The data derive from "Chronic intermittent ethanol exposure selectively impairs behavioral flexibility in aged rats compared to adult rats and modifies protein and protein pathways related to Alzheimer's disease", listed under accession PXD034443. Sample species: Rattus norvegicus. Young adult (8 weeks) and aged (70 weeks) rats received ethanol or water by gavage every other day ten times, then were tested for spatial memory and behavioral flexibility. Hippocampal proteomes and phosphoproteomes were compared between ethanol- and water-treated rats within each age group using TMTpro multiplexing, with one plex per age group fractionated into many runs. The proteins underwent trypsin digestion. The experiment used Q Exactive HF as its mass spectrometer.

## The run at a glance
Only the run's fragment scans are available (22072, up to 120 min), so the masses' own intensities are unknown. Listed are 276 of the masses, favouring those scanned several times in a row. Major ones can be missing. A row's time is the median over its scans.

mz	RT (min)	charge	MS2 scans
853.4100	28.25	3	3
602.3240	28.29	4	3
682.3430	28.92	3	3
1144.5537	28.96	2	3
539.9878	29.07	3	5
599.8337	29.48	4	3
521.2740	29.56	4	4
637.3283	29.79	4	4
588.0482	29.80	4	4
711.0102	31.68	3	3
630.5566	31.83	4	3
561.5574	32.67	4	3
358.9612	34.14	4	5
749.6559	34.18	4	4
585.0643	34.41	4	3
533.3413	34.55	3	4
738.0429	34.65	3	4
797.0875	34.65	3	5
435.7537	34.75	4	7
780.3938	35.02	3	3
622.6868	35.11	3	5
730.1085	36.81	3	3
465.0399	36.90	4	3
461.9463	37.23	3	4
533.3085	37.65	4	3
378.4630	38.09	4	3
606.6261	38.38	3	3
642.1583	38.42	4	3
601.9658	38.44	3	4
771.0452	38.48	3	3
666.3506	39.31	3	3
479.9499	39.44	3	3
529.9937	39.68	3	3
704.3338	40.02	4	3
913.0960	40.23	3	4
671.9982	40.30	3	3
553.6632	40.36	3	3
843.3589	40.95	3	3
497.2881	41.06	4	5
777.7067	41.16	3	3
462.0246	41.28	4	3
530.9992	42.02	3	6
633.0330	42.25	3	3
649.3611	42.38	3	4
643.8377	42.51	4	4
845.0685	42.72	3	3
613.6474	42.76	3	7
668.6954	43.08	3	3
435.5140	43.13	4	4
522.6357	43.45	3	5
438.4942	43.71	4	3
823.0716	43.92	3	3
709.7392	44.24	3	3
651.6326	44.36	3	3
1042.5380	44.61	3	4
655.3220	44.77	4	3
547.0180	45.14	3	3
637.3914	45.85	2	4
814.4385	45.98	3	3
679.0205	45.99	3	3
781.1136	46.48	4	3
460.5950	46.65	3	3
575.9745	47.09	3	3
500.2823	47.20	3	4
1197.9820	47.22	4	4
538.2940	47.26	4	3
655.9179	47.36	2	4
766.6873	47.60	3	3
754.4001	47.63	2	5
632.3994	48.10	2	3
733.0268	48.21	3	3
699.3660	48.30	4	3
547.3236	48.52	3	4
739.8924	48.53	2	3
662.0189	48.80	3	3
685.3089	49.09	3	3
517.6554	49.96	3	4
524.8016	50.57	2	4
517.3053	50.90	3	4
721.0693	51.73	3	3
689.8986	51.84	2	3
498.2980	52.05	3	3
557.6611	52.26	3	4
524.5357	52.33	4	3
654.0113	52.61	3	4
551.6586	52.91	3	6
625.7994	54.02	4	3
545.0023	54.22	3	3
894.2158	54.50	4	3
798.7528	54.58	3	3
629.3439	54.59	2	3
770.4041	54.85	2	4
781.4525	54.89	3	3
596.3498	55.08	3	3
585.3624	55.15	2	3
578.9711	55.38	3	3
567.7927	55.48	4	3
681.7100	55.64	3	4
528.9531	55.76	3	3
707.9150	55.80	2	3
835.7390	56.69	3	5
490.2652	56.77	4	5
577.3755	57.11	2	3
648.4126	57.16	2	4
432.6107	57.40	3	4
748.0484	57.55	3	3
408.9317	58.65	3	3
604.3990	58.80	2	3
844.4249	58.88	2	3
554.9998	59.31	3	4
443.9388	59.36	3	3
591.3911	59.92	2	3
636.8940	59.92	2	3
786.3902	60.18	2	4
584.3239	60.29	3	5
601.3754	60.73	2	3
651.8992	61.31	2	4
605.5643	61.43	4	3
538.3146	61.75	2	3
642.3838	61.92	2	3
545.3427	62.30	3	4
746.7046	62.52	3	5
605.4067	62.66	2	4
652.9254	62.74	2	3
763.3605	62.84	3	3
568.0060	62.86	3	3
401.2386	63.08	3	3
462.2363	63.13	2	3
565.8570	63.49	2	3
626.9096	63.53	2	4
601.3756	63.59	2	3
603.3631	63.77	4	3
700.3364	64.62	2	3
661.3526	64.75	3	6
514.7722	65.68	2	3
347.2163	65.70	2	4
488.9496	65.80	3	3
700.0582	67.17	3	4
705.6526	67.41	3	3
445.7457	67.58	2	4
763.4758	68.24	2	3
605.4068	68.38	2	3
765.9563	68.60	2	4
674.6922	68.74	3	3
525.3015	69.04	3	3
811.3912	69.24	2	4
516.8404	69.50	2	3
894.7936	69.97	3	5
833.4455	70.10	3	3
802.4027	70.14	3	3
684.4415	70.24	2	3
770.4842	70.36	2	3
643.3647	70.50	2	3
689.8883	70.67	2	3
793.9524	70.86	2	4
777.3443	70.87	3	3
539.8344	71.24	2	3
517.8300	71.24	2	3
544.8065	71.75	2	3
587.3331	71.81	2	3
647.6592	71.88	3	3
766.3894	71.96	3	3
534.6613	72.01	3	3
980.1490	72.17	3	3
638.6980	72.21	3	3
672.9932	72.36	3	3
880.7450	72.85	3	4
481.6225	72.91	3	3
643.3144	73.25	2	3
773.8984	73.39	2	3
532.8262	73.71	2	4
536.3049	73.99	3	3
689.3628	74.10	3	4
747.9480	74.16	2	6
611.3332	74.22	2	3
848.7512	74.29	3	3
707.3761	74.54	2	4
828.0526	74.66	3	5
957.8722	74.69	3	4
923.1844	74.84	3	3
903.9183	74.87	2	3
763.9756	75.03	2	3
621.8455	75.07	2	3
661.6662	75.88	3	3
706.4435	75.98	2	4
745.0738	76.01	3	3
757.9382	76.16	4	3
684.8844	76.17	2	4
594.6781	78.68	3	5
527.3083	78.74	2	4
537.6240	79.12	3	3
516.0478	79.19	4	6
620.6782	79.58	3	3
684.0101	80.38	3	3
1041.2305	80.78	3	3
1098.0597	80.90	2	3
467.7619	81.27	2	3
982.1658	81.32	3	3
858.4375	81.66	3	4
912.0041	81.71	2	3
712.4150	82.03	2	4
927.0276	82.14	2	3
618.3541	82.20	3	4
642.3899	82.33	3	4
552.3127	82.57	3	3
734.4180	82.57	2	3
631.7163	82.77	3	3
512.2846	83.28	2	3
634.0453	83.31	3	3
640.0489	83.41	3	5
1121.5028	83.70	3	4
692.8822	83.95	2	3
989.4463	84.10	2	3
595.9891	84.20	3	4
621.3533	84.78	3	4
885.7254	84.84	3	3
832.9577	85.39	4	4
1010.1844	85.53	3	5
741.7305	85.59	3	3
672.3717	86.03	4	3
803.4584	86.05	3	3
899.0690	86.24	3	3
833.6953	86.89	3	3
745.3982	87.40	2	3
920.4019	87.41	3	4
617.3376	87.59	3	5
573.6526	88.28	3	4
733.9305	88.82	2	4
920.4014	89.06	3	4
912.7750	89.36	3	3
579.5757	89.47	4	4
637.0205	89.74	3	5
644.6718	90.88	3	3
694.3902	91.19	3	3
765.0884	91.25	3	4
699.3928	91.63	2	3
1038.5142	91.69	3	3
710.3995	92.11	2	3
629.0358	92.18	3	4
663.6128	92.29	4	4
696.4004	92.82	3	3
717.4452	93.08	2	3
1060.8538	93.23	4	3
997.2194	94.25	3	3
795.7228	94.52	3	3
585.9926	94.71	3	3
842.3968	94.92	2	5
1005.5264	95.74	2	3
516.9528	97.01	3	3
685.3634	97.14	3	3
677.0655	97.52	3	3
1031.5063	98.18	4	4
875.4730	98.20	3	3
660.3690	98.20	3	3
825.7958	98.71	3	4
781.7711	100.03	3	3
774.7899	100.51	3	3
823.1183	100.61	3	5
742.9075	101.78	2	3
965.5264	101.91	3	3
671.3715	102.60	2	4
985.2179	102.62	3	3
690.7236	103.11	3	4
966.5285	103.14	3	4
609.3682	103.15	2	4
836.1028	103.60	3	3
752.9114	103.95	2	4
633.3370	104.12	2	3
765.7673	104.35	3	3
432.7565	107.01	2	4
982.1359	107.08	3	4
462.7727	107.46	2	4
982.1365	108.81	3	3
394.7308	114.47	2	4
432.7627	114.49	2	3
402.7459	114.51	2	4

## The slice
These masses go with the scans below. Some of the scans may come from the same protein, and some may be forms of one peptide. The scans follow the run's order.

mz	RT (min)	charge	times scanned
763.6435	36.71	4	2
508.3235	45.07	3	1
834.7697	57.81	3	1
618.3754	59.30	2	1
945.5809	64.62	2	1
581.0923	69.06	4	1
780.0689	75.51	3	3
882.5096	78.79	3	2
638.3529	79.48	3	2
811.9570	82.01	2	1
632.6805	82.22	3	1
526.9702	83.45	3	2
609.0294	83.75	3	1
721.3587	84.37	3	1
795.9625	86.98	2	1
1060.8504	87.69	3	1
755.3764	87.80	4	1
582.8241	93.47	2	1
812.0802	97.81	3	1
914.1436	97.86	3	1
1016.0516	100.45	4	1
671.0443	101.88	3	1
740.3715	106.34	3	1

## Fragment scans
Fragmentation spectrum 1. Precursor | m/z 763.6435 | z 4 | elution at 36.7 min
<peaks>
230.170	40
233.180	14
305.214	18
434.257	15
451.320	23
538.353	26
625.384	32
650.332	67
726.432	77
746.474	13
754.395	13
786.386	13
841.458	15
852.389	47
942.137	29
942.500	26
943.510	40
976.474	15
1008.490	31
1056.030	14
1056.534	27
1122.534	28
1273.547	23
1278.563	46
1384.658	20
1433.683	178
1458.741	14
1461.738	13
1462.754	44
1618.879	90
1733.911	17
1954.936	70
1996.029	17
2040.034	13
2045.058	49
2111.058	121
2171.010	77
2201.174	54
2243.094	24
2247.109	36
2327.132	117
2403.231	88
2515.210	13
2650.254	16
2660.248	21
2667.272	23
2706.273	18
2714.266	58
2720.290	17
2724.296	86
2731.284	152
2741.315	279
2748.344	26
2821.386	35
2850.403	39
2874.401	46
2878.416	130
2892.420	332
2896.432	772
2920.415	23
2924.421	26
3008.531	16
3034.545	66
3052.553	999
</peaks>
ID: (+304.21)-ETDSDRNPVDK(+304.21)EDTDTSSK(+304.21) (confidence 0.90)
Assigned peaks: [(305.21, "intact tag"), (434.26, "b1"), (451.32, "y1"), (538.35, "y2"), (625.38, "y3"), (650.33, "b3"), (726.43, "y4"), (841.46, "y5"), (852.39, "b5"), (942.50, "y6"), (1008.49, "b6"), (1122.53, "b7"), (1433.68, "b10"), (1618.88, "y9"), (1733.91, "y10")]

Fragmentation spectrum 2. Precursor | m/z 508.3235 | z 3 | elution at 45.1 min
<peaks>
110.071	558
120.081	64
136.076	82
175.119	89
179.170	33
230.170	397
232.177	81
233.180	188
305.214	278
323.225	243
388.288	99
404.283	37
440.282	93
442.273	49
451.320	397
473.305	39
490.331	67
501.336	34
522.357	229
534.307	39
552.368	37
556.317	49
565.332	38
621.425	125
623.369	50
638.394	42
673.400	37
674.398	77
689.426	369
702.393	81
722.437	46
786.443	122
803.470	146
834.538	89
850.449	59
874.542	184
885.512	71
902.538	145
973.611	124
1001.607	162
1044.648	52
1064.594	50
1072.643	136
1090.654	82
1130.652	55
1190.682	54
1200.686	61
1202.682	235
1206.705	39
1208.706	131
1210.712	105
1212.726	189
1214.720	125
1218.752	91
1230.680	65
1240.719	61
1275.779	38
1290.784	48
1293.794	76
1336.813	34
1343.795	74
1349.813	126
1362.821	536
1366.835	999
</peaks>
ID: (+304.21)-RLDNVVAK(+304.21) (confidence 0.99)
Assigned peaks: [(305.21, "intact tag"), (451.32, "y1"), (522.36, "y2"), (621.43, "y3"), (689.43, "b3"), (786.44, "b4-NH3"), (803.47, "b4"), (834.54, "y5"), (874.54, "a5"), (885.51, "b5-NH3"), (902.54, "b5"), (973.61, "a6"), (1001.61, "b6"), (1044.65, "a7"), (1072.64, "b7")]

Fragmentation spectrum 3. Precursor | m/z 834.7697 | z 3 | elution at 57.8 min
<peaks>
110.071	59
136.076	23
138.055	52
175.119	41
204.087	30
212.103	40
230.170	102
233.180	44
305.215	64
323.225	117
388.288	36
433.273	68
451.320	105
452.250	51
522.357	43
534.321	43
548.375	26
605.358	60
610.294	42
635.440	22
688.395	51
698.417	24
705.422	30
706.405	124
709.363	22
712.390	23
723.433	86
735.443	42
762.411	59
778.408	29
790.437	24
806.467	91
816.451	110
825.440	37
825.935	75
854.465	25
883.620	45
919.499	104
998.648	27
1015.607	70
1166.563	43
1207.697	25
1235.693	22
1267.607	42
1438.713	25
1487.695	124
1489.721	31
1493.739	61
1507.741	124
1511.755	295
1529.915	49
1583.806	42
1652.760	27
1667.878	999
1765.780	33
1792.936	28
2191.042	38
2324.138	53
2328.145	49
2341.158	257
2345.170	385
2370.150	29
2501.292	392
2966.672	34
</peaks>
ID: (+304.21)-K(+304.21)YDGYTSC(+57.02)PLVTGYNR (confidence 0.90)
Assigned peaks: [(136.08, "imm Y"), (175.12, "y1"), (305.22, "intact tag"), (610.29, "y5"), (709.36, "y6"), (712.39, "b7++"), (919.50, "y8"), (1015.61, "b3"), (1166.56, "y10"), (1207.70, "a5"), (1235.69, "b5"), (1267.61, "y11"), (1487.70, "y13"), (1583.81, "b8"), (1765.78, "y15")]

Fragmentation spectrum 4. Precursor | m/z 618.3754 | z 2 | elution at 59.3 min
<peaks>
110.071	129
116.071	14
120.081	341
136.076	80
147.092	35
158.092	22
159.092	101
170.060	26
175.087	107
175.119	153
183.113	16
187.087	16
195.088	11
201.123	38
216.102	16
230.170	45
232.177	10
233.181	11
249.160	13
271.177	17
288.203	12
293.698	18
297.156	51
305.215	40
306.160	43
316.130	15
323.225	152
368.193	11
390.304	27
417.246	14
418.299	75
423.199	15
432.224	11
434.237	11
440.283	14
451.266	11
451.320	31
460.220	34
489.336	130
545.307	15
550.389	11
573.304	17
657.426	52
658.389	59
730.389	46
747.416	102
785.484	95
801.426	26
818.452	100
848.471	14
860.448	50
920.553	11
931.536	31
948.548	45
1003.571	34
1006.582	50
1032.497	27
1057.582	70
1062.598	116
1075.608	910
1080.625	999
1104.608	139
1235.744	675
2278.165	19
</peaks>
ID: (+304.21)-LAPAQYIR (confidence 0.99)
Assigned peaks: [(136.08, "imm Y"), (158.09, "y1-NH3"), (175.12, "y1"), (271.18, "y2-NH3"), (288.20, "y2"), (305.22, "intact tag"), (390.30, "a1"), (418.30, "b1"), (434.24, "y3-NH3"), (451.27, "y3"), (489.34, "b2"), (657.43, "b4"), (730.39, "y6-NH3"), (747.42, "y6"), (785.48, "b5"), (801.43, "y7-NH3"), (818.45, "y7"), (920.55, "a6"), (948.55, "b6"), (1235.74, "precursor")]

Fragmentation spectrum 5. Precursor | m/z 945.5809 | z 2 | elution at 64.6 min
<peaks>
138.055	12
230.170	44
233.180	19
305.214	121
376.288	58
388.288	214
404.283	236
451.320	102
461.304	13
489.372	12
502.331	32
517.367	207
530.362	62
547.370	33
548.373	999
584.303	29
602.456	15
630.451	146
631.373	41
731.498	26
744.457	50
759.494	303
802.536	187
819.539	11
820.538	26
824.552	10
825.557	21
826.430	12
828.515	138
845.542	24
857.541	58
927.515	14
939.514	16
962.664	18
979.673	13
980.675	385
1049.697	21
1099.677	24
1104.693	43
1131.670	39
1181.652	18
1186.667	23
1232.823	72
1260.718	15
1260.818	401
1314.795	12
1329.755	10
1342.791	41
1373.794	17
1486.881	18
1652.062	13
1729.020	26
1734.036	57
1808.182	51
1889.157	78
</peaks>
ID: (+304.21)-VIIEC(+47.98)K(+304.21)PK(+304.21) (confidence 0.90)
Assigned peaks: [(305.21, "intact tag"), (376.29, "a1"), (404.28, "b1"), (451.32, "y1"), (489.37, "a2"), (517.37, "b2"), (530.36, "y2-H2O"), (548.37, "y2"), (584.30, "internal C(+47.98)K(+304.21)"), (602.46, "a3"), (630.45, "b3"), (731.50, "a4"), (759.49, "b4"), (826.43, "internal IEC(+47.98)K(+304.21)"), (962.66, "y3-H2O"), (980.68, "y3"), (1131.67, "y4"), (1260.72, "y5"), (1314.80, "a6"), (1342.79, "b6"), (1373.79, "y6"), (1486.88, "y7")]

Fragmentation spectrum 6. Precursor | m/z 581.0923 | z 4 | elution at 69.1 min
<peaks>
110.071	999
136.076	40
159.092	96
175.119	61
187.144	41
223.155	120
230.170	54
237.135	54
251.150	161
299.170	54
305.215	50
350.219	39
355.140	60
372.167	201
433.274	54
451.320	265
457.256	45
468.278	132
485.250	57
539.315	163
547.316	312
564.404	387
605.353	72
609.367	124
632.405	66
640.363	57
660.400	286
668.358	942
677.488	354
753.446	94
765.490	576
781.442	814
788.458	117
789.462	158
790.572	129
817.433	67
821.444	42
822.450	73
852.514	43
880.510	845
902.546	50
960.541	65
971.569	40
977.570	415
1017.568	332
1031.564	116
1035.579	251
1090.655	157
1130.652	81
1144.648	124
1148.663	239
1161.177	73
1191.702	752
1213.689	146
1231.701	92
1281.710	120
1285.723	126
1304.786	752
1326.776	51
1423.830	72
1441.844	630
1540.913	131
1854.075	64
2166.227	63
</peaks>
ID: (+304.21)-YAEIVHLTLPDGTK(+304.21)R (confidence 0.99)
Assigned peaks: [(110.07, "imm H"), (136.08, "imm Y"), (175.12, "y1"), (223.16, "internal HL-CO"), (237.14, "internal VH"), (251.15, "internal HL"), (305.22, "intact tag"), (350.22, "internal IVH"), (468.28, "b1"), (539.32, "b2"), (640.36, "a3"), (668.36, "b3"), (753.45, "a4"), (765.49, "y4"), (781.44, "b4"), (852.51, "a5"), (880.51, "b5"), (960.54, "y6-NH3"), (977.57, "y6"), (1017.57, "b6"), (1090.66, "y7"), (1130.65, "b7"), (1161.18, "precursor++"), (1191.70, "y8"), (1213.69, "b8-H2O"), (1231.70, "b8"), (1304.79, "y9"), (1326.78, "b9-H2O"), (1423.83, "b10-H2O"), (1441.84, "b10"), (1540.91, "y11"), (1854.08, "y14")]

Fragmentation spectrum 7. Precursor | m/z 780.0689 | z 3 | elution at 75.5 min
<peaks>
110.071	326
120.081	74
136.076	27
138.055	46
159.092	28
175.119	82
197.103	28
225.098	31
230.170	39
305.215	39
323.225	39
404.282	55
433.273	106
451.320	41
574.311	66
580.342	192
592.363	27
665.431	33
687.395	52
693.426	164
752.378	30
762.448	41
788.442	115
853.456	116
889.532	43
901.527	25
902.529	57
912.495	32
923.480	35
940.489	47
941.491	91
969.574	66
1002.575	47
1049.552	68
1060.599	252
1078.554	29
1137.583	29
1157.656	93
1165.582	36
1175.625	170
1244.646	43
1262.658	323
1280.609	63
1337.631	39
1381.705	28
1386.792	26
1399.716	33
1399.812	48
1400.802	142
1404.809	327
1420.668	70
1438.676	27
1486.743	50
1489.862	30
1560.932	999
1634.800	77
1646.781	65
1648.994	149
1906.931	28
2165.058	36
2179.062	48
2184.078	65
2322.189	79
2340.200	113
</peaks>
ID: (+304.21)-QFIC(+57.02)SHSDGTLTIWNVR (confidence 0.99)
Assigned peaks: [(110.07, "imm H"), (120.08, "imm F"), (159.09, "imm W"), (175.12, "y1"), (305.22, "intact tag"), (433.27, "b1"), (574.31, "y4"), (580.34, "b2"), (665.43, "a3"), (687.40, "y5"), (693.43, "b3"), (788.44, "y6"), (853.46, "b4"), (901.53, "y7"), (912.50, "a5"), (940.49, "b5"), (1002.58, "y8")]

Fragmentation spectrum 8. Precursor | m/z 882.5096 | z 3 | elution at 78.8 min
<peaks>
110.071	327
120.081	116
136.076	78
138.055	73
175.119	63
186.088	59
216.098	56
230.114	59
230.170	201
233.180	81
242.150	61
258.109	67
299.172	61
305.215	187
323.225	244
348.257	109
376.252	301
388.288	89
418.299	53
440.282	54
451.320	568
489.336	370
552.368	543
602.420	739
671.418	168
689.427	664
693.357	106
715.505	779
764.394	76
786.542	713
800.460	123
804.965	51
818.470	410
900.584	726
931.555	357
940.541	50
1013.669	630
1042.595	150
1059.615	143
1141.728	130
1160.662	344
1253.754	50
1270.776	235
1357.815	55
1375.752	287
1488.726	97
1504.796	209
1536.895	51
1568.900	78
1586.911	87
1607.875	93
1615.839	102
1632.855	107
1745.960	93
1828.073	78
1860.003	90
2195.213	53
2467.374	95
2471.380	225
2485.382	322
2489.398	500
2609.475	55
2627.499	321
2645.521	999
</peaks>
ID: (+304.21)-AILLANLQESQTQLEHTK(+304.21) (confidence 0.99)
Assigned peaks: [(110.07, "imm H"), (186.09, "internal AN"), (216.10, "internal SQ"), (230.11, "internal QT"), (242.15, "internal LQ"), (258.11, "internal QE"), (299.17, "internal LAN"), (305.22, "intact tag"), (348.26, "a1"), (376.25, "b1"), (451.32, "y1"), (489.34, "b2"), (552.37, "y2"), (602.42, "b3"), (671.42, "y3-H2O"), (689.43, "y3"), (715.51, "b4"), (786.54, "b5"), (800.46, "y4-H2O"), (818.47, "y4"), (900.58, "b6"), (931.56, "y5"), (1013.67, "b7"), (1042.60, "y6-NH3"), (1059.62, "y6"), (1141.73, "b8"), (1160.66, "y7"), (1253.75, "b9-NH3"), (1270.78, "b9"), (1357.82, "b10"), (1375.75, "y9"), (1504.80, "y10"), (1568.90, "b12-H2O"), (1586.91, "b12"), (1615.84, "y11-NH3"), (1632.86, "y11"), (2195.21, "b17"), (2645.52, "precursor")]

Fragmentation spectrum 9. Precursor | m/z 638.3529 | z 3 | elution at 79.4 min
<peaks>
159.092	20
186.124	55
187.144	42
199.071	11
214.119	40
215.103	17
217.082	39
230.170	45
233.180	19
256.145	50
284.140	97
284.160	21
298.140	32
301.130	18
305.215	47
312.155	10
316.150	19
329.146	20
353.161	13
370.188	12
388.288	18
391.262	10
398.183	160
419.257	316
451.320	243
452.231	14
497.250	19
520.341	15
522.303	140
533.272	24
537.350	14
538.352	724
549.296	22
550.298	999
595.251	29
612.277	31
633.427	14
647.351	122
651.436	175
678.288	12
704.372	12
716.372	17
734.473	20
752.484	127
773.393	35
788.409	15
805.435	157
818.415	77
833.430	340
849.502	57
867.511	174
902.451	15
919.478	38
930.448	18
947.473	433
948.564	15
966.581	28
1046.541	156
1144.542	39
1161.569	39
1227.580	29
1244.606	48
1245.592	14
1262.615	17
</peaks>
ID: (+304.21)-NMPWNVDTLSK(+304.21) (confidence 0.99)
Assigned peaks: [(159.09, "imm W"), (186.12, "internal NV-CO"), (199.07, "internal DT-H2O"), (214.12, "internal NV"), (215.10, "internal VD"), (217.08, "internal DT"), (256.15, "internal PW-CO"), (284.14, "internal PW"), (298.14, "internal VDT-H2O"), (301.13, "internal WN"), (305.22, "intact tag"), (316.15, "internal VDT"), (329.15, "internal NVD"), (391.26, "a1"), (398.18, "internal PWN"), (419.26, "b1"), (451.32, "y1"), (497.25, "internal PWNV"), (520.34, "y2-H2O"), (522.30, "a2"), (533.27, "b2-NH3"), (538.35, "y2"), (550.30, "b2"), (612.28, "internal PWNVD"), (633.43, "y3-H2O"), (647.35, "b3"), (651.44, "y3"), (734.47, "y4-H2O"), (752.48, "y4"), (805.44, "a4"), (833.43, "b4"), (849.50, "y5-H2O"), (867.51, "y5"), (919.48, "a5"), (930.45, "b5-NH3"), (947.47, "b5"), (948.56, "y6-H2O"), (966.58, "y6"), (1046.54, "b6"), (1144.54, "b7-NH3"), (1161.57, "b7"), (1244.61, "b8-H2O"), (1245.59, "b8-NH3"), (1262.62, "b8")]

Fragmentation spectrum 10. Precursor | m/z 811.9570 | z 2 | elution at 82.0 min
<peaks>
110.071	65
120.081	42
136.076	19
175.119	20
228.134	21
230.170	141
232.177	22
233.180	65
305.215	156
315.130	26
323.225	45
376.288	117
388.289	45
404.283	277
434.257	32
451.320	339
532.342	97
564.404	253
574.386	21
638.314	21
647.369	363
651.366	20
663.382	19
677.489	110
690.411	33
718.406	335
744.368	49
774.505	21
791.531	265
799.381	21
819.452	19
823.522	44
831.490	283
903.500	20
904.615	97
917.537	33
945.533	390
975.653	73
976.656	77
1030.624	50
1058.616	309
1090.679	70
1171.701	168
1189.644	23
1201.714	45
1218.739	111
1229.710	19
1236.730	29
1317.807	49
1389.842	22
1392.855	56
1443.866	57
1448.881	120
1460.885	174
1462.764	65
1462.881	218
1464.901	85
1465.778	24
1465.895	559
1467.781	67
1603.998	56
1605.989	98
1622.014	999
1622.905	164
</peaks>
ID: unknown

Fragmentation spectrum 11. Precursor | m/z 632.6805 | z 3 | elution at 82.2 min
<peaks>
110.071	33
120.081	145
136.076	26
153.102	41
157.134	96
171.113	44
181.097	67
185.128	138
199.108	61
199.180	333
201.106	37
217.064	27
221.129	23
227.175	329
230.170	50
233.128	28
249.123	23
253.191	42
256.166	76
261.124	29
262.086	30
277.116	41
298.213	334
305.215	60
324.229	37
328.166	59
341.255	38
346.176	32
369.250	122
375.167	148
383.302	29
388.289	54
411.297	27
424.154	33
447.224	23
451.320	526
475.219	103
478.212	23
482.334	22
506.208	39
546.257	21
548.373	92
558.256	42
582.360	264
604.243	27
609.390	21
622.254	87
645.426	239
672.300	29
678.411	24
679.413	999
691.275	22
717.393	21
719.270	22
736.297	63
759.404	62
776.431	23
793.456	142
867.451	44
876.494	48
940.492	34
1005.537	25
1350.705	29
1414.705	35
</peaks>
ID: ILALAPTFEM(+15.99)NPMK(+304.21) (confidence 0.95)
Assigned peaks: [(120.08, "imm F"), (157.13, "internal LA-CO"), (171.11, "internal PT-CO"), (181.10, "internal PT-H2O"), (185.13, "internal LA"), (199.11, "internal PT"), (199.18, "a2"), (221.13, "internal TF-CO"), (227.18, "b2"), (249.12, "internal TF"), (256.17, "internal ALA"), (262.09, "internal M(+15.99)N"), (277.12, "internal FE"), (298.21, "b3"), (305.22, "intact tag"), (328.17, "internal PTF-H2O"), (346.18, "internal PTF"), (369.25, "internal LALA"), (383.30, "a4"), (411.30, "b4"), (424.15, "internal FEM(+15.99)"), (451.32, "y1"), (475.22, "internal PTFE"), (482.33, "b5"), (582.36, "y2"), (622.25, "internal PTFEM(+15.99)"), (679.41, "y3"), (736.30, "internal PTFEM(+15.99)N"), (776.43, "y4-NH3"), (793.46, "y4"), (876.49, "y5-CH4SO"), (940.49, "y5"), (1005.54, "y6-CH4SO"), (1350.71, "y9-CH4SO"), (1414.71, "y9")]

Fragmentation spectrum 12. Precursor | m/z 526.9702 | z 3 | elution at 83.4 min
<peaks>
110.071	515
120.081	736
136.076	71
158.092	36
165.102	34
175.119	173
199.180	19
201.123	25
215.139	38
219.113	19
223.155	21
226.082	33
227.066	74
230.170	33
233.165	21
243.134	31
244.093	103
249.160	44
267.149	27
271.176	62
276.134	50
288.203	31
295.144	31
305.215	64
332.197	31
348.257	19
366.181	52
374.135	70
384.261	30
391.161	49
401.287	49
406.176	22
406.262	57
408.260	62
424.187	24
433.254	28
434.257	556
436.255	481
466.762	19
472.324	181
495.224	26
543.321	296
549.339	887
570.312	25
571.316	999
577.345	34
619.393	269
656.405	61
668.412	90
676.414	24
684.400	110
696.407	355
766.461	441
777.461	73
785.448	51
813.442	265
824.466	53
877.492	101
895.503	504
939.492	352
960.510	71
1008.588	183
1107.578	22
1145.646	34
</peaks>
ID: (+304.21)-EHLEFFALLR (confidence 0.99)
Assigned peaks: [(110.07, "imm H"), (120.08, "imm F"), (158.09, "y1-NH3"), (175.12, "y1"), (215.14, "internal LE-CO"), (219.11, "internal FA"), (243.13, "internal LE"), (267.15, "internal FF-CO"), (271.18, "y2-NH3"), (288.20, "y2"), (295.14, "internal FF"), (305.22, "intact tag"), (332.20, "internal FAL"), (366.18, "internal FFA"), (384.26, "y3-NH3"), (401.29, "y3"), (406.18, "internal EFF-H2O"), (406.26, "a1"), (424.19, "internal EFF"), (434.26, "b1"), (472.32, "y4"), (495.22, "internal EFFA"), (543.32, "a2"), (571.32, "b2"), (619.39, "y5"), (656.41, "a3"), (684.40, "b3"), (766.46, "y6"), (785.45, "a4"), (813.44, "b4"), (877.49, "y7-H2O"), (895.50, "y7"), (960.51, "b5"), (1008.59, "y8"), (1107.58, "b6"), (1145.65, "y9")]

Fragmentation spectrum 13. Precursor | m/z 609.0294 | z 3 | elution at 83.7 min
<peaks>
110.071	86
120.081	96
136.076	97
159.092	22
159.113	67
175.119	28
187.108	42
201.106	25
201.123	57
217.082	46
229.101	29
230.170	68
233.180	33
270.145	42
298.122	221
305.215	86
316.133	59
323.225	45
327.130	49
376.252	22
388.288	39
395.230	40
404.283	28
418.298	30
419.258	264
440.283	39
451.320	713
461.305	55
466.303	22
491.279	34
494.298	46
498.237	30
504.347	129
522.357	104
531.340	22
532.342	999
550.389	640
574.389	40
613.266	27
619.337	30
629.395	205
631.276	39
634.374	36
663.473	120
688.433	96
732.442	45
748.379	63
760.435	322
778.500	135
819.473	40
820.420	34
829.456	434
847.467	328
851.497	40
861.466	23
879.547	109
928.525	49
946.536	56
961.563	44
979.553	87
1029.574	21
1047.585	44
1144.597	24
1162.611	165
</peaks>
ID: (+304.21)-NIPMSVTDIVK(+304.21) (confidence 0.99)
Assigned peaks: [(159.11, "internal SV-CO"), (187.11, "internal SV"), (201.11, "internal PM-CO"), (201.12, "internal VT"), (217.08, "internal TD"), (229.10, "internal PM"), (298.12, "internal PMS-H2O"), (305.22, "intact tag"), (316.13, "internal PMS"), (419.26, "b1"), (451.32, "y1"), (504.35, "a2"), (532.34, "b2"), (550.39, "y2"), (629.40, "b3"), (631.28, "internal PMSVTD"), (663.47, "y3"), (732.44, "a4"), (760.44, "b4"), (778.50, "y4"), (819.47, "a5"), (829.46, "b5-H2O"), (847.47, "b5"), (879.55, "y5"), (928.53, "b6-H2O"), (946.54, "b6"), (1029.57, "b7-H2O"), (1047.59, "b7"), (1144.60, "b8-H2O"), (1162.61, "b8")]

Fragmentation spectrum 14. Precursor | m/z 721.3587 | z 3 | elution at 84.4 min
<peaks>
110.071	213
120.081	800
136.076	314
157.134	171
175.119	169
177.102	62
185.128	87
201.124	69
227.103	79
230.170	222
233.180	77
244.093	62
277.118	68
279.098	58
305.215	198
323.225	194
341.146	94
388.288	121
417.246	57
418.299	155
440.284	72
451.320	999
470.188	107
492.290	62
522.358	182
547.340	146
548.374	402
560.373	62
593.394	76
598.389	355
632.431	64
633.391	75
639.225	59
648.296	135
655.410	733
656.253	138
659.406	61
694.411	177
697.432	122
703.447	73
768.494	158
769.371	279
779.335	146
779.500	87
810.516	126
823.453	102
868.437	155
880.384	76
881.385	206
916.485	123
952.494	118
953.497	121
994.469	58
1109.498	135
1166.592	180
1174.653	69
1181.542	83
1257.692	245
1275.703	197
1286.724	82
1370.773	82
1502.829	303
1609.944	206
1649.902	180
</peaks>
ID: (+304.21)-FSDDVIDNGSYDIEIR (confidence 0.90)
Assigned peaks: [(120.08, "imm F"), (136.08, "imm Y"), (175.12, "y1"), (305.22, "intact tag"), (417.25, "y3"), (769.37, "b4"), (868.44, "b5"), (1181.54, "y10")]

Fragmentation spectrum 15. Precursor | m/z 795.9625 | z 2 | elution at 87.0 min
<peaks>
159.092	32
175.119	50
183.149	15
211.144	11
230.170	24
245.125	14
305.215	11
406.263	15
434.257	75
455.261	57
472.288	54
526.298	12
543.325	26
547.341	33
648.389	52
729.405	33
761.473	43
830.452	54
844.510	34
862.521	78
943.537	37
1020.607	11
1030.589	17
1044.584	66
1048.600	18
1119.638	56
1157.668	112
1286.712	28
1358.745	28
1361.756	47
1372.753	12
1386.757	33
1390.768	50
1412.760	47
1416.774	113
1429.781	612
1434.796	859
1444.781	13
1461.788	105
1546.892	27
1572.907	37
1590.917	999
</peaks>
ID: (+304.21)-ELTITWAPLSR (confidence 0.99)
Assigned peaks: [(159.09, "imm W"), (175.12, "y1"), (245.13, "y2-NH3"), (305.22, "intact tag"), (406.26, "a1"), (434.26, "b1"), (455.26, "y4-NH3"), (472.29, "y4"), (526.30, "y5-NH3"), (543.33, "y5"), (547.34, "b2"), (648.39, "b3"), (729.41, "y6"), (761.47, "b4"), (830.45, "y7"), (844.51, "b5-H2O"), (862.52, "b5"), (943.54, "y8"), (1020.61, "a6"), (1030.59, "b6-H2O"), (1044.58, "y9"), (1048.60, "b6"), (1119.64, "b7"), (1157.67, "y10"), (1590.92, "precursor")]

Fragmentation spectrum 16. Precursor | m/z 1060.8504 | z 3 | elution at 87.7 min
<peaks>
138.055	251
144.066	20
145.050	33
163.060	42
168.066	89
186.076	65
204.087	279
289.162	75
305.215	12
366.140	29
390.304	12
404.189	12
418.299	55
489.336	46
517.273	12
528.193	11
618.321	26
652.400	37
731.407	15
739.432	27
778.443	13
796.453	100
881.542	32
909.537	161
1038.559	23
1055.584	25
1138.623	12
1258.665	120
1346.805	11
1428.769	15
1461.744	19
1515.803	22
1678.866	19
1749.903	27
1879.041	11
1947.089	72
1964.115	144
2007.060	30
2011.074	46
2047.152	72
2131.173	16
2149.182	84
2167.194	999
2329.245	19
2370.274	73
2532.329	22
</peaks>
ID: (+304.21)-LAYSGIPLN(+1216.42)LTLDNR (confidence 0.90)
Assigned peaks: [(138.06, "oxonium HexNAc fragment"), (144.07, "oxonium HexNAc fragment"), (168.07, "oxonium HexNAc-2H2O"), (186.08, "oxonium HexNAc-H2O"), (204.09, "oxonium HexNAc"), (289.16, "y2"), (305.22, "intact tag"), (366.14, "oxonium HexHexNAc"), (390.30, "a1"), (404.19, "y3"), (418.30, "b1"), (489.34, "b2"), (517.27, "y4"), (528.19, "oxonium Hex2HexNAc"), (618.32, "y5"), (652.40, "b3"), (731.41, "y6"), (739.43, "b4"), (778.44, "b5-H2O"), (796.45, "b5"), (881.54, "a6"), (909.54, "b6"), (1038.56, "y9-NH3"), (1055.58, "y9"), (1346.81, "b10"), (1964.12, "Y0"), (2167.19, "Y1"), (2370.27, "Y2"), (2532.33, "Y3")]

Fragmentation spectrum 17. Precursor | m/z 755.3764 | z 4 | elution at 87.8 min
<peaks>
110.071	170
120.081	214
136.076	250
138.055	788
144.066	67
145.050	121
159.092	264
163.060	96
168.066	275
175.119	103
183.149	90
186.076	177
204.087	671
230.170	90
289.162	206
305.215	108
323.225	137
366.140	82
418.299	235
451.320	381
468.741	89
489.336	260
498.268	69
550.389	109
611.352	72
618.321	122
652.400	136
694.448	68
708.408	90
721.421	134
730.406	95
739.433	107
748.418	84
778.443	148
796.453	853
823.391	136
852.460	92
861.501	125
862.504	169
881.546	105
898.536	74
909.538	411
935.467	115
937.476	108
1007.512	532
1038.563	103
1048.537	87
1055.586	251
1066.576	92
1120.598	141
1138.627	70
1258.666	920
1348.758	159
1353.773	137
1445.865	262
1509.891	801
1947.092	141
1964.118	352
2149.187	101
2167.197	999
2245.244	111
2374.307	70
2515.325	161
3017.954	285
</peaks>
ID: (+304.21)-LAYSGIPLN(+1054.37)LTLDNR (confidence 0.90)
Assigned peaks: [(136.08, "imm Y"), (138.06, "oxonium HexNAc fragment"), (144.07, "oxonium HexNAc fragment"), (168.07, "oxonium HexNAc-2H2O"), (175.12, "y1"), (186.08, "oxonium HexNAc-H2O"), (204.09, "oxonium HexNAc"), (289.16, "y2"), (305.22, "intact tag"), (366.14, "oxonium HexHexNAc"), (418.30, "b1"), (489.34, "b2"), (618.32, "y5"), (652.40, "b3"), (721.42, "b4-H2O"), (739.43, "b4"), (778.44, "b5-H2O"), (796.45, "b5"), (881.55, "a6"), (909.54, "b6"), (1038.56, "y9-NH3"), (1055.59, "y9"), (1964.12, "Y0"), (2167.20, "Y1")]

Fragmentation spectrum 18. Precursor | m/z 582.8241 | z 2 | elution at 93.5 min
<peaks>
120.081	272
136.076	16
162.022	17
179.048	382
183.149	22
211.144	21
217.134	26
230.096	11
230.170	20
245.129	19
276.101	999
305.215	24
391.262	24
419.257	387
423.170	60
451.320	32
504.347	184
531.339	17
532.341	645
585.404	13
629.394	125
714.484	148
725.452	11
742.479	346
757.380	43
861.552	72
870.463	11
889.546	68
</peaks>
ID: (+304.21)-NIPIFPC(+57.02) (confidence 0.99)
Assigned peaks: [(120.08, "imm F"), (179.05, "y1"), (183.15, "internal IP-CO"), (211.14, "internal IP"), (217.13, "internal FP-CO"), (245.13, "internal FP"), (276.10, "y2"), (305.22, "intact tag"), (391.26, "a1"), (419.26, "b1"), (423.17, "y3"), (504.35, "a2"), (532.34, "b2"), (629.39, "b3"), (714.48, "a4"), (725.45, "b4-NH3"), (742.48, "b4"), (861.55, "a5"), (889.55, "b5")]

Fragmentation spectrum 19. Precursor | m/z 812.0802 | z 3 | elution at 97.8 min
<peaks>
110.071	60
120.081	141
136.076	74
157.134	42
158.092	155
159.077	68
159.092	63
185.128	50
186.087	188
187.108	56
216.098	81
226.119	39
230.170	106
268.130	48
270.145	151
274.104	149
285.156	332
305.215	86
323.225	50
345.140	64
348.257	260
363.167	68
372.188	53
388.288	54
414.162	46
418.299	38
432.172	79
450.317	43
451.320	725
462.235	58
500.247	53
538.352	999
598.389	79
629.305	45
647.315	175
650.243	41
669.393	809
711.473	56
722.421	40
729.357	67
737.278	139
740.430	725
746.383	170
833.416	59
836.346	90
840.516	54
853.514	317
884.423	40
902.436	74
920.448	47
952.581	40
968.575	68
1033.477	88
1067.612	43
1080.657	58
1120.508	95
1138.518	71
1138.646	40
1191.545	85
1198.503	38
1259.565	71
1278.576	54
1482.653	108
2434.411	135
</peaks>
ID: NAVSQFVSSMSASADVLAMSK(+304.21) (confidence 0.99)
Assigned peaks: [(120.08, "imm F"), (157.13, "internal LA-CO"), (158.09, "a2"), (159.08, "internal SA"), (185.13, "internal LA"), (186.09, "b2"), (187.11, "internal VS"), (216.10, "internal SQ"), (268.13, "b3-NH3"), (274.10, "internal SAD"), (285.16, "b3"), (305.22, "intact tag"), (345.14, "internal ASAD"), (363.17, "internal SQF"), (372.19, "b4"), (451.32, "y1"), (462.24, "internal VSQF"), (500.25, "b5"), (538.35, "y2"), (629.31, "b6-H2O"), (647.32, "b6"), (669.39, "y3"), (722.42, "y4-H2O"), (729.36, "b7-NH3"), (740.43, "y4"), (746.38, "b7"), (833.42, "b8"), (853.51, "y5"), (902.44, "b9-H2O"), (920.45, "b9"), (952.58, "y6"), (1033.48, "b10-H2O"), (1067.61, "y7"), (1120.51, "b11-H2O"), (1138.52, "b11"), (1138.65, "y8"), (1191.55, "b12-H2O"), (1278.58, "b13-H2O"), (1482.65, "b15")]

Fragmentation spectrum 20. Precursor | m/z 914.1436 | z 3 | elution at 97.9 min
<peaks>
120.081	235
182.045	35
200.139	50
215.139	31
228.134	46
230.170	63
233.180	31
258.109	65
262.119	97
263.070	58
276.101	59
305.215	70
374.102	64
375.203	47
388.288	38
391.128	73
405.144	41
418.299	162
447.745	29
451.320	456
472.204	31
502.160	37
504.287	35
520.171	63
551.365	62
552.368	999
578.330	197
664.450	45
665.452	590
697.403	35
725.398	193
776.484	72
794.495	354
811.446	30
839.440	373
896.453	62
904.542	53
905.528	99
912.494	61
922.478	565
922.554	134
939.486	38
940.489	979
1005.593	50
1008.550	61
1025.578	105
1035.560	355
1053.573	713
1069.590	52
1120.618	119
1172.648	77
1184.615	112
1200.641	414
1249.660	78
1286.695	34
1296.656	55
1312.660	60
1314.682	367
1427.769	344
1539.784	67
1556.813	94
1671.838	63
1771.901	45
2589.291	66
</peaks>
ID: (+304.21)-LC(+57.02)FNTLFNLEDM(+15.99)QEITK(+304.21) (confidence 0.99)
Assigned peaks: [(120.08, "imm F"), (200.14, "internal NL-CO"), (215.14, "internal TL"), (228.13, "internal NL"), (258.11, "internal QE"), (262.12, "internal FN"), (263.07, "internal DM(+15.99)"), (276.10, "internal M(+15.99)Q"), (305.22, "intact tag"), (375.20, "internal LFN"), (391.13, "internal DM(+15.99)Q"), (405.14, "internal M(+15.99)QE"), (418.30, "b1"), (451.32, "y1"), (472.20, "internal NLED"), (520.17, "internal EDM(+15.99)Q"), (552.37, "y2"), (578.33, "b2"), (665.45, "y3"), (697.40, "a3"), (725.40, "b3"), (776.48, "y4-H2O"), (794.50, "y4"), (811.45, "a4"), (839.44, "b4"), (904.54, "y5-H2O"), (905.53, "y5-NH3"), (912.49, "a5"), (922.48, "b5-H2O"), (922.55, "y5"), (940.49, "b5"), (1005.59, "y6-CH4SO"), (1025.58, "a6"), (1035.56, "b6-H2O"), (1053.57, "b6"), (1069.59, "y6"), (1120.62, "y7-CH4SO"), (1172.65, "a7"), (1184.62, "y7"), (1200.64, "b7"), (1249.66, "y8-CH4SO"), (1286.70, "a8"), (1314.68, "b8"), (1427.77, "b9"), (1539.78, "b10-NH3"), (1556.81, "b10"), (1671.84, "b11")]

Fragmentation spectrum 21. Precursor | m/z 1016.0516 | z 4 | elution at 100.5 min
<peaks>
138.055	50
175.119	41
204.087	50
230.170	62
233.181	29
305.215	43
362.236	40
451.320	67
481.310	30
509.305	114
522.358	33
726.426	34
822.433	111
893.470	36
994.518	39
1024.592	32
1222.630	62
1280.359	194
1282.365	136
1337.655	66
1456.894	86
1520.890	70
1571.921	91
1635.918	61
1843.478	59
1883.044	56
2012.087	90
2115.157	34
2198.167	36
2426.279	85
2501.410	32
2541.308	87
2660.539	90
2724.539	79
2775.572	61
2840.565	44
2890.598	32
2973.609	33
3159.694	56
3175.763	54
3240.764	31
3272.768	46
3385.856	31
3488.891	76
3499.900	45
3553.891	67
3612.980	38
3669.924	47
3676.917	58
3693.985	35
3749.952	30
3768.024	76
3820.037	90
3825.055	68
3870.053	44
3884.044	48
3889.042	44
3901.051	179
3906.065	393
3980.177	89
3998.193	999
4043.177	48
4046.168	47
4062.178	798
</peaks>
ID: (+304.21)-GFPTDATLDDIK(+304.21)EWLDDK(+304.21)GQILNIQM(+15.99)R (confidence 0.99)
Assigned peaks: [(175.12, "y1"), (305.22, "intact tag"), (362.24, "b1"), (481.31, "a2"), (509.31, "b2"), (726.43, "y6-CH4SO"), (822.43, "b5"), (893.47, "b6"), (994.52, "b7"), (1024.59, "y9-CH4SO"), (1222.63, "b9"), (1337.66, "b10"), (1456.89, "y10-CH4SO"), (1520.89, "y10"), (1571.92, "y11-CH4SO"), (1635.92, "y11"), (1883.04, "b12"), (2012.09, "b13"), (2115.16, "y15-CH4SO"), (2198.17, "b14"), (2426.28, "b16"), (2541.31, "b17"), (2660.54, "y17-CH4SO"), (2724.54, "y17"), (2775.57, "y18-CH4SO"), (2890.60, "y19-CH4SO"), (2973.61, "b18"), (3175.76, "y22-CH4SO"), (3488.89, "y25-CH4SO"), (3870.05, "b26-NH3")]

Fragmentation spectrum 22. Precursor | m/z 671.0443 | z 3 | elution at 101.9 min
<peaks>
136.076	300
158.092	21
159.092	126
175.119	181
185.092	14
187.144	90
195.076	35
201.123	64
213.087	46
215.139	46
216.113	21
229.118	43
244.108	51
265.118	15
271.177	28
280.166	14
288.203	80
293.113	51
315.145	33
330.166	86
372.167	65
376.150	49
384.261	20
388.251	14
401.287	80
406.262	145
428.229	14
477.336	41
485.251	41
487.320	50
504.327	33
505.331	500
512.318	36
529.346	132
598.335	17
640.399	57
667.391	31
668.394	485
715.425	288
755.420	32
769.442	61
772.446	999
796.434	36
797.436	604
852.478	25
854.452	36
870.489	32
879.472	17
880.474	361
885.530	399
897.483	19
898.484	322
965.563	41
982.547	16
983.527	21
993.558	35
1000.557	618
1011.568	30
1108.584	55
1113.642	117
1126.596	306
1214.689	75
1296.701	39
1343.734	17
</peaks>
ID: (+304.21)-TVYETLDIGWQLLR (confidence 0.99)
Assigned peaks: [(136.08, "imm Y"), (158.09, "y1-NH3"), (159.09, "imm W"), (175.12, "y1"), (187.14, "internal TL-CO"), (201.12, "internal LD-CO"), (215.14, "internal TL"), (216.11, "internal GW-CO"), (229.12, "internal LD"), (244.11, "internal GW"), (265.12, "internal YE-CO"), (271.18, "y2-NH3"), (288.20, "y2"), (293.11, "internal YE"), (315.15, "internal WQ"), (330.17, "internal TLD"), (372.17, "internal GWQ"), (384.26, "y3-NH3"), (401.29, "y3"), (406.26, "b1"), (428.23, "internal WQL"), (477.34, "a2"), (485.25, "internal IGWQ"), (487.32, "b2-H2O"), (505.33, "b2"), (512.32, "y4-NH3"), (529.35, "y4"), (640.40, "a3"), (668.39, "b3"), (715.43, "y5"), (755.42, "y6-NH3"), (769.44, "a4"), (772.45, "y6"), (797.44, "b4"), (870.49, "a5"), (880.47, "b5-H2O"), (885.53, "y7"), (898.48, "b5"), (982.55, "y8-H2O"), (983.53, "y8-NH3"), (993.56, "b6-H2O"), (1000.56, "y8"), (1011.57, "b6"), (1108.58, "b7-H2O"), (1113.64, "y9"), (1126.60, "b7"), (1214.69, "y10"), (1296.70, "b9"), (1343.73, "y11")]

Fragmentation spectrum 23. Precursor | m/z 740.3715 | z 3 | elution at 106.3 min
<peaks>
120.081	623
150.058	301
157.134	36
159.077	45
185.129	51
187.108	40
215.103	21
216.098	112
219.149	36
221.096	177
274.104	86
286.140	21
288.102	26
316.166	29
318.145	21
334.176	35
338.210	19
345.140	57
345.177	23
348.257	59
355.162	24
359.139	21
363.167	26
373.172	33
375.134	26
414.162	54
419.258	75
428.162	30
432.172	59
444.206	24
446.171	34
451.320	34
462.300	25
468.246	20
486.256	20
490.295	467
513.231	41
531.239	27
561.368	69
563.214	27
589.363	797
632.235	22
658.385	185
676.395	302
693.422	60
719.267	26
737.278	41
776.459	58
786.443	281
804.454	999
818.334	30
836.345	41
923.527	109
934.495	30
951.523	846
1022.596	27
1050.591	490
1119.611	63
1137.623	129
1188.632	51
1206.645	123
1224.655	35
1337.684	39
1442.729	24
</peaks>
ID: (+304.21)-NAVSQFVSSMSASADVLAM (confidence 0.99)
Assigned peaks: [(120.08, "imm F"), (150.06, "y1"), (157.13, "internal LA-CO"), (159.08, "internal SA"), (185.13, "internal LA"), (187.11, "internal VS"), (215.10, "internal DV"), (216.10, "internal SQ"), (221.10, "y2"), (274.10, "internal SAD"), (286.14, "internal ADV"), (334.18, "y3"), (345.14, "internal ASAD"), (363.17, "internal SQF"), (373.17, "internal SADV"), (419.26, "b1"), (462.30, "a2"), (490.30, "b2"), (561.37, "a3"), (589.36, "b3"), (658.39, "b4-H2O"), (676.40, "b4"), (776.46, "a5"), (786.44, "b5-H2O"), (804.45, "b5"), (923.53, "a6"), (934.50, "b6-NH3"), (951.52, "b6"), (1022.60, "a7"), (1050.59, "b7"), (1119.61, "b8-H2O"), (1137.62, "b8"), (1206.65, "b9-H2O"), (1224.66, "b9"), (1337.68, "b10-H2O"), (1442.73, "b11")]

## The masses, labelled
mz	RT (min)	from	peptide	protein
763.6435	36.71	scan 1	(+304.21)-ETDSDRNPVDK(+304.21)EDTDTSSK(+304.21)	Rbm6
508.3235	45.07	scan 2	(+304.21)-RLDNVVAK(+304.21)	Scg5
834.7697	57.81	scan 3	(+304.21)-K(+304.21)YDGYTSC(+57.02)PLVTGYNR	Sqor
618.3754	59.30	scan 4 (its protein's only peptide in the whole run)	(+304.21)-LAPAQYIR	Snw1 (rests on one peptide)
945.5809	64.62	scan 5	(+304.21)-VIIEC(+47.98)K(+304.21)PK(+304.21)	Cntn1
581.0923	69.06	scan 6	(+304.21)-YAEIVHLTLPDGTK(+304.21)R	Atp6v1b2
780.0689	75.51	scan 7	(+304.21)-QFIC(+57.02)SHSDGTLTIWNVR	Stxbp5
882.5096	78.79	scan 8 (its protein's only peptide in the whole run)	(+304.21)-AILLANLQESQTQLEHTK(+304.21)	Bicd1 (rests on one peptide)
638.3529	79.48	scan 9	(+304.21)-NMPWNVDTLSK(+304.21)	Cdc37
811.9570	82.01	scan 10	unknown	-
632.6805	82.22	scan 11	ILALAPTFEM(+15.99)NPMK(+304.21)	Cntn1
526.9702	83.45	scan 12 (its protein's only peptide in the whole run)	(+304.21)-EHLEFFALLR	Abca1 (rests on one peptide)
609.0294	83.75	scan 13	(+304.21)-NIPMSVTDIVK(+304.21)	Dnajb4
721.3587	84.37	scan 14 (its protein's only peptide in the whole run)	(+304.21)-FSDDVIDNGSYDIEIR	Prickle1 (rests on one peptide)
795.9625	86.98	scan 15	(+304.21)-ELTITWAPLSR	Cntn1
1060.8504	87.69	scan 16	(+304.21)-LAYSGIPLN(+1216.42)LTLDNR	Gabrb3
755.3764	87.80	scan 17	(+304.21)-LAYSGIPLN(+1054.37)LTLDNR	Gabrb3
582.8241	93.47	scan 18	(+304.21)-NIPIFPC(+57.02)	Rgs7
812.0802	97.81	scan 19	NAVSQFVSSMSASADVLAMSK(+304.21)	Uqcrfs1
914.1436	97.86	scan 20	(+304.21)-LC(+57.02)FNTLFNLEDM(+15.99)QEITK(+304.21)	Ndrg4
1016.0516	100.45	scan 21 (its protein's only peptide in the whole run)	(+304.21)-GFPTDATLDDIK(+304.21)EWLDDK(+304.21)GQILNIQM(+15.99)R	Ssb (rests on one peptide)
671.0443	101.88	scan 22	(+304.21)-TVYETLDIGWQLLR	Atp6v1b2
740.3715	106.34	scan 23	(+304.21)-NAVSQFVSSMSASADVLAM	Uqcrfs1

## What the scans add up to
- Scans 5, 11 and 15: 3 peptides of Contactin-1 (Cntn1, Q63198). These scans cover residues 408-421, 432-439 and 724-734 of its 1021 residues.
- Scans 6 and 22: 2 peptides of V-type proton ATPase subunit B, brain isoform (Atp6v1b2, P62815). These scans cover residues 68-82 and 472-485 of its 511 residues.
- Scans 19 and 23: 2 peptides of Cytochrome b-c1 complex subunit Rieske, mitochondrial (Uqcrfs1, P20788). These scans cover residues 131-151 of its 274 residues.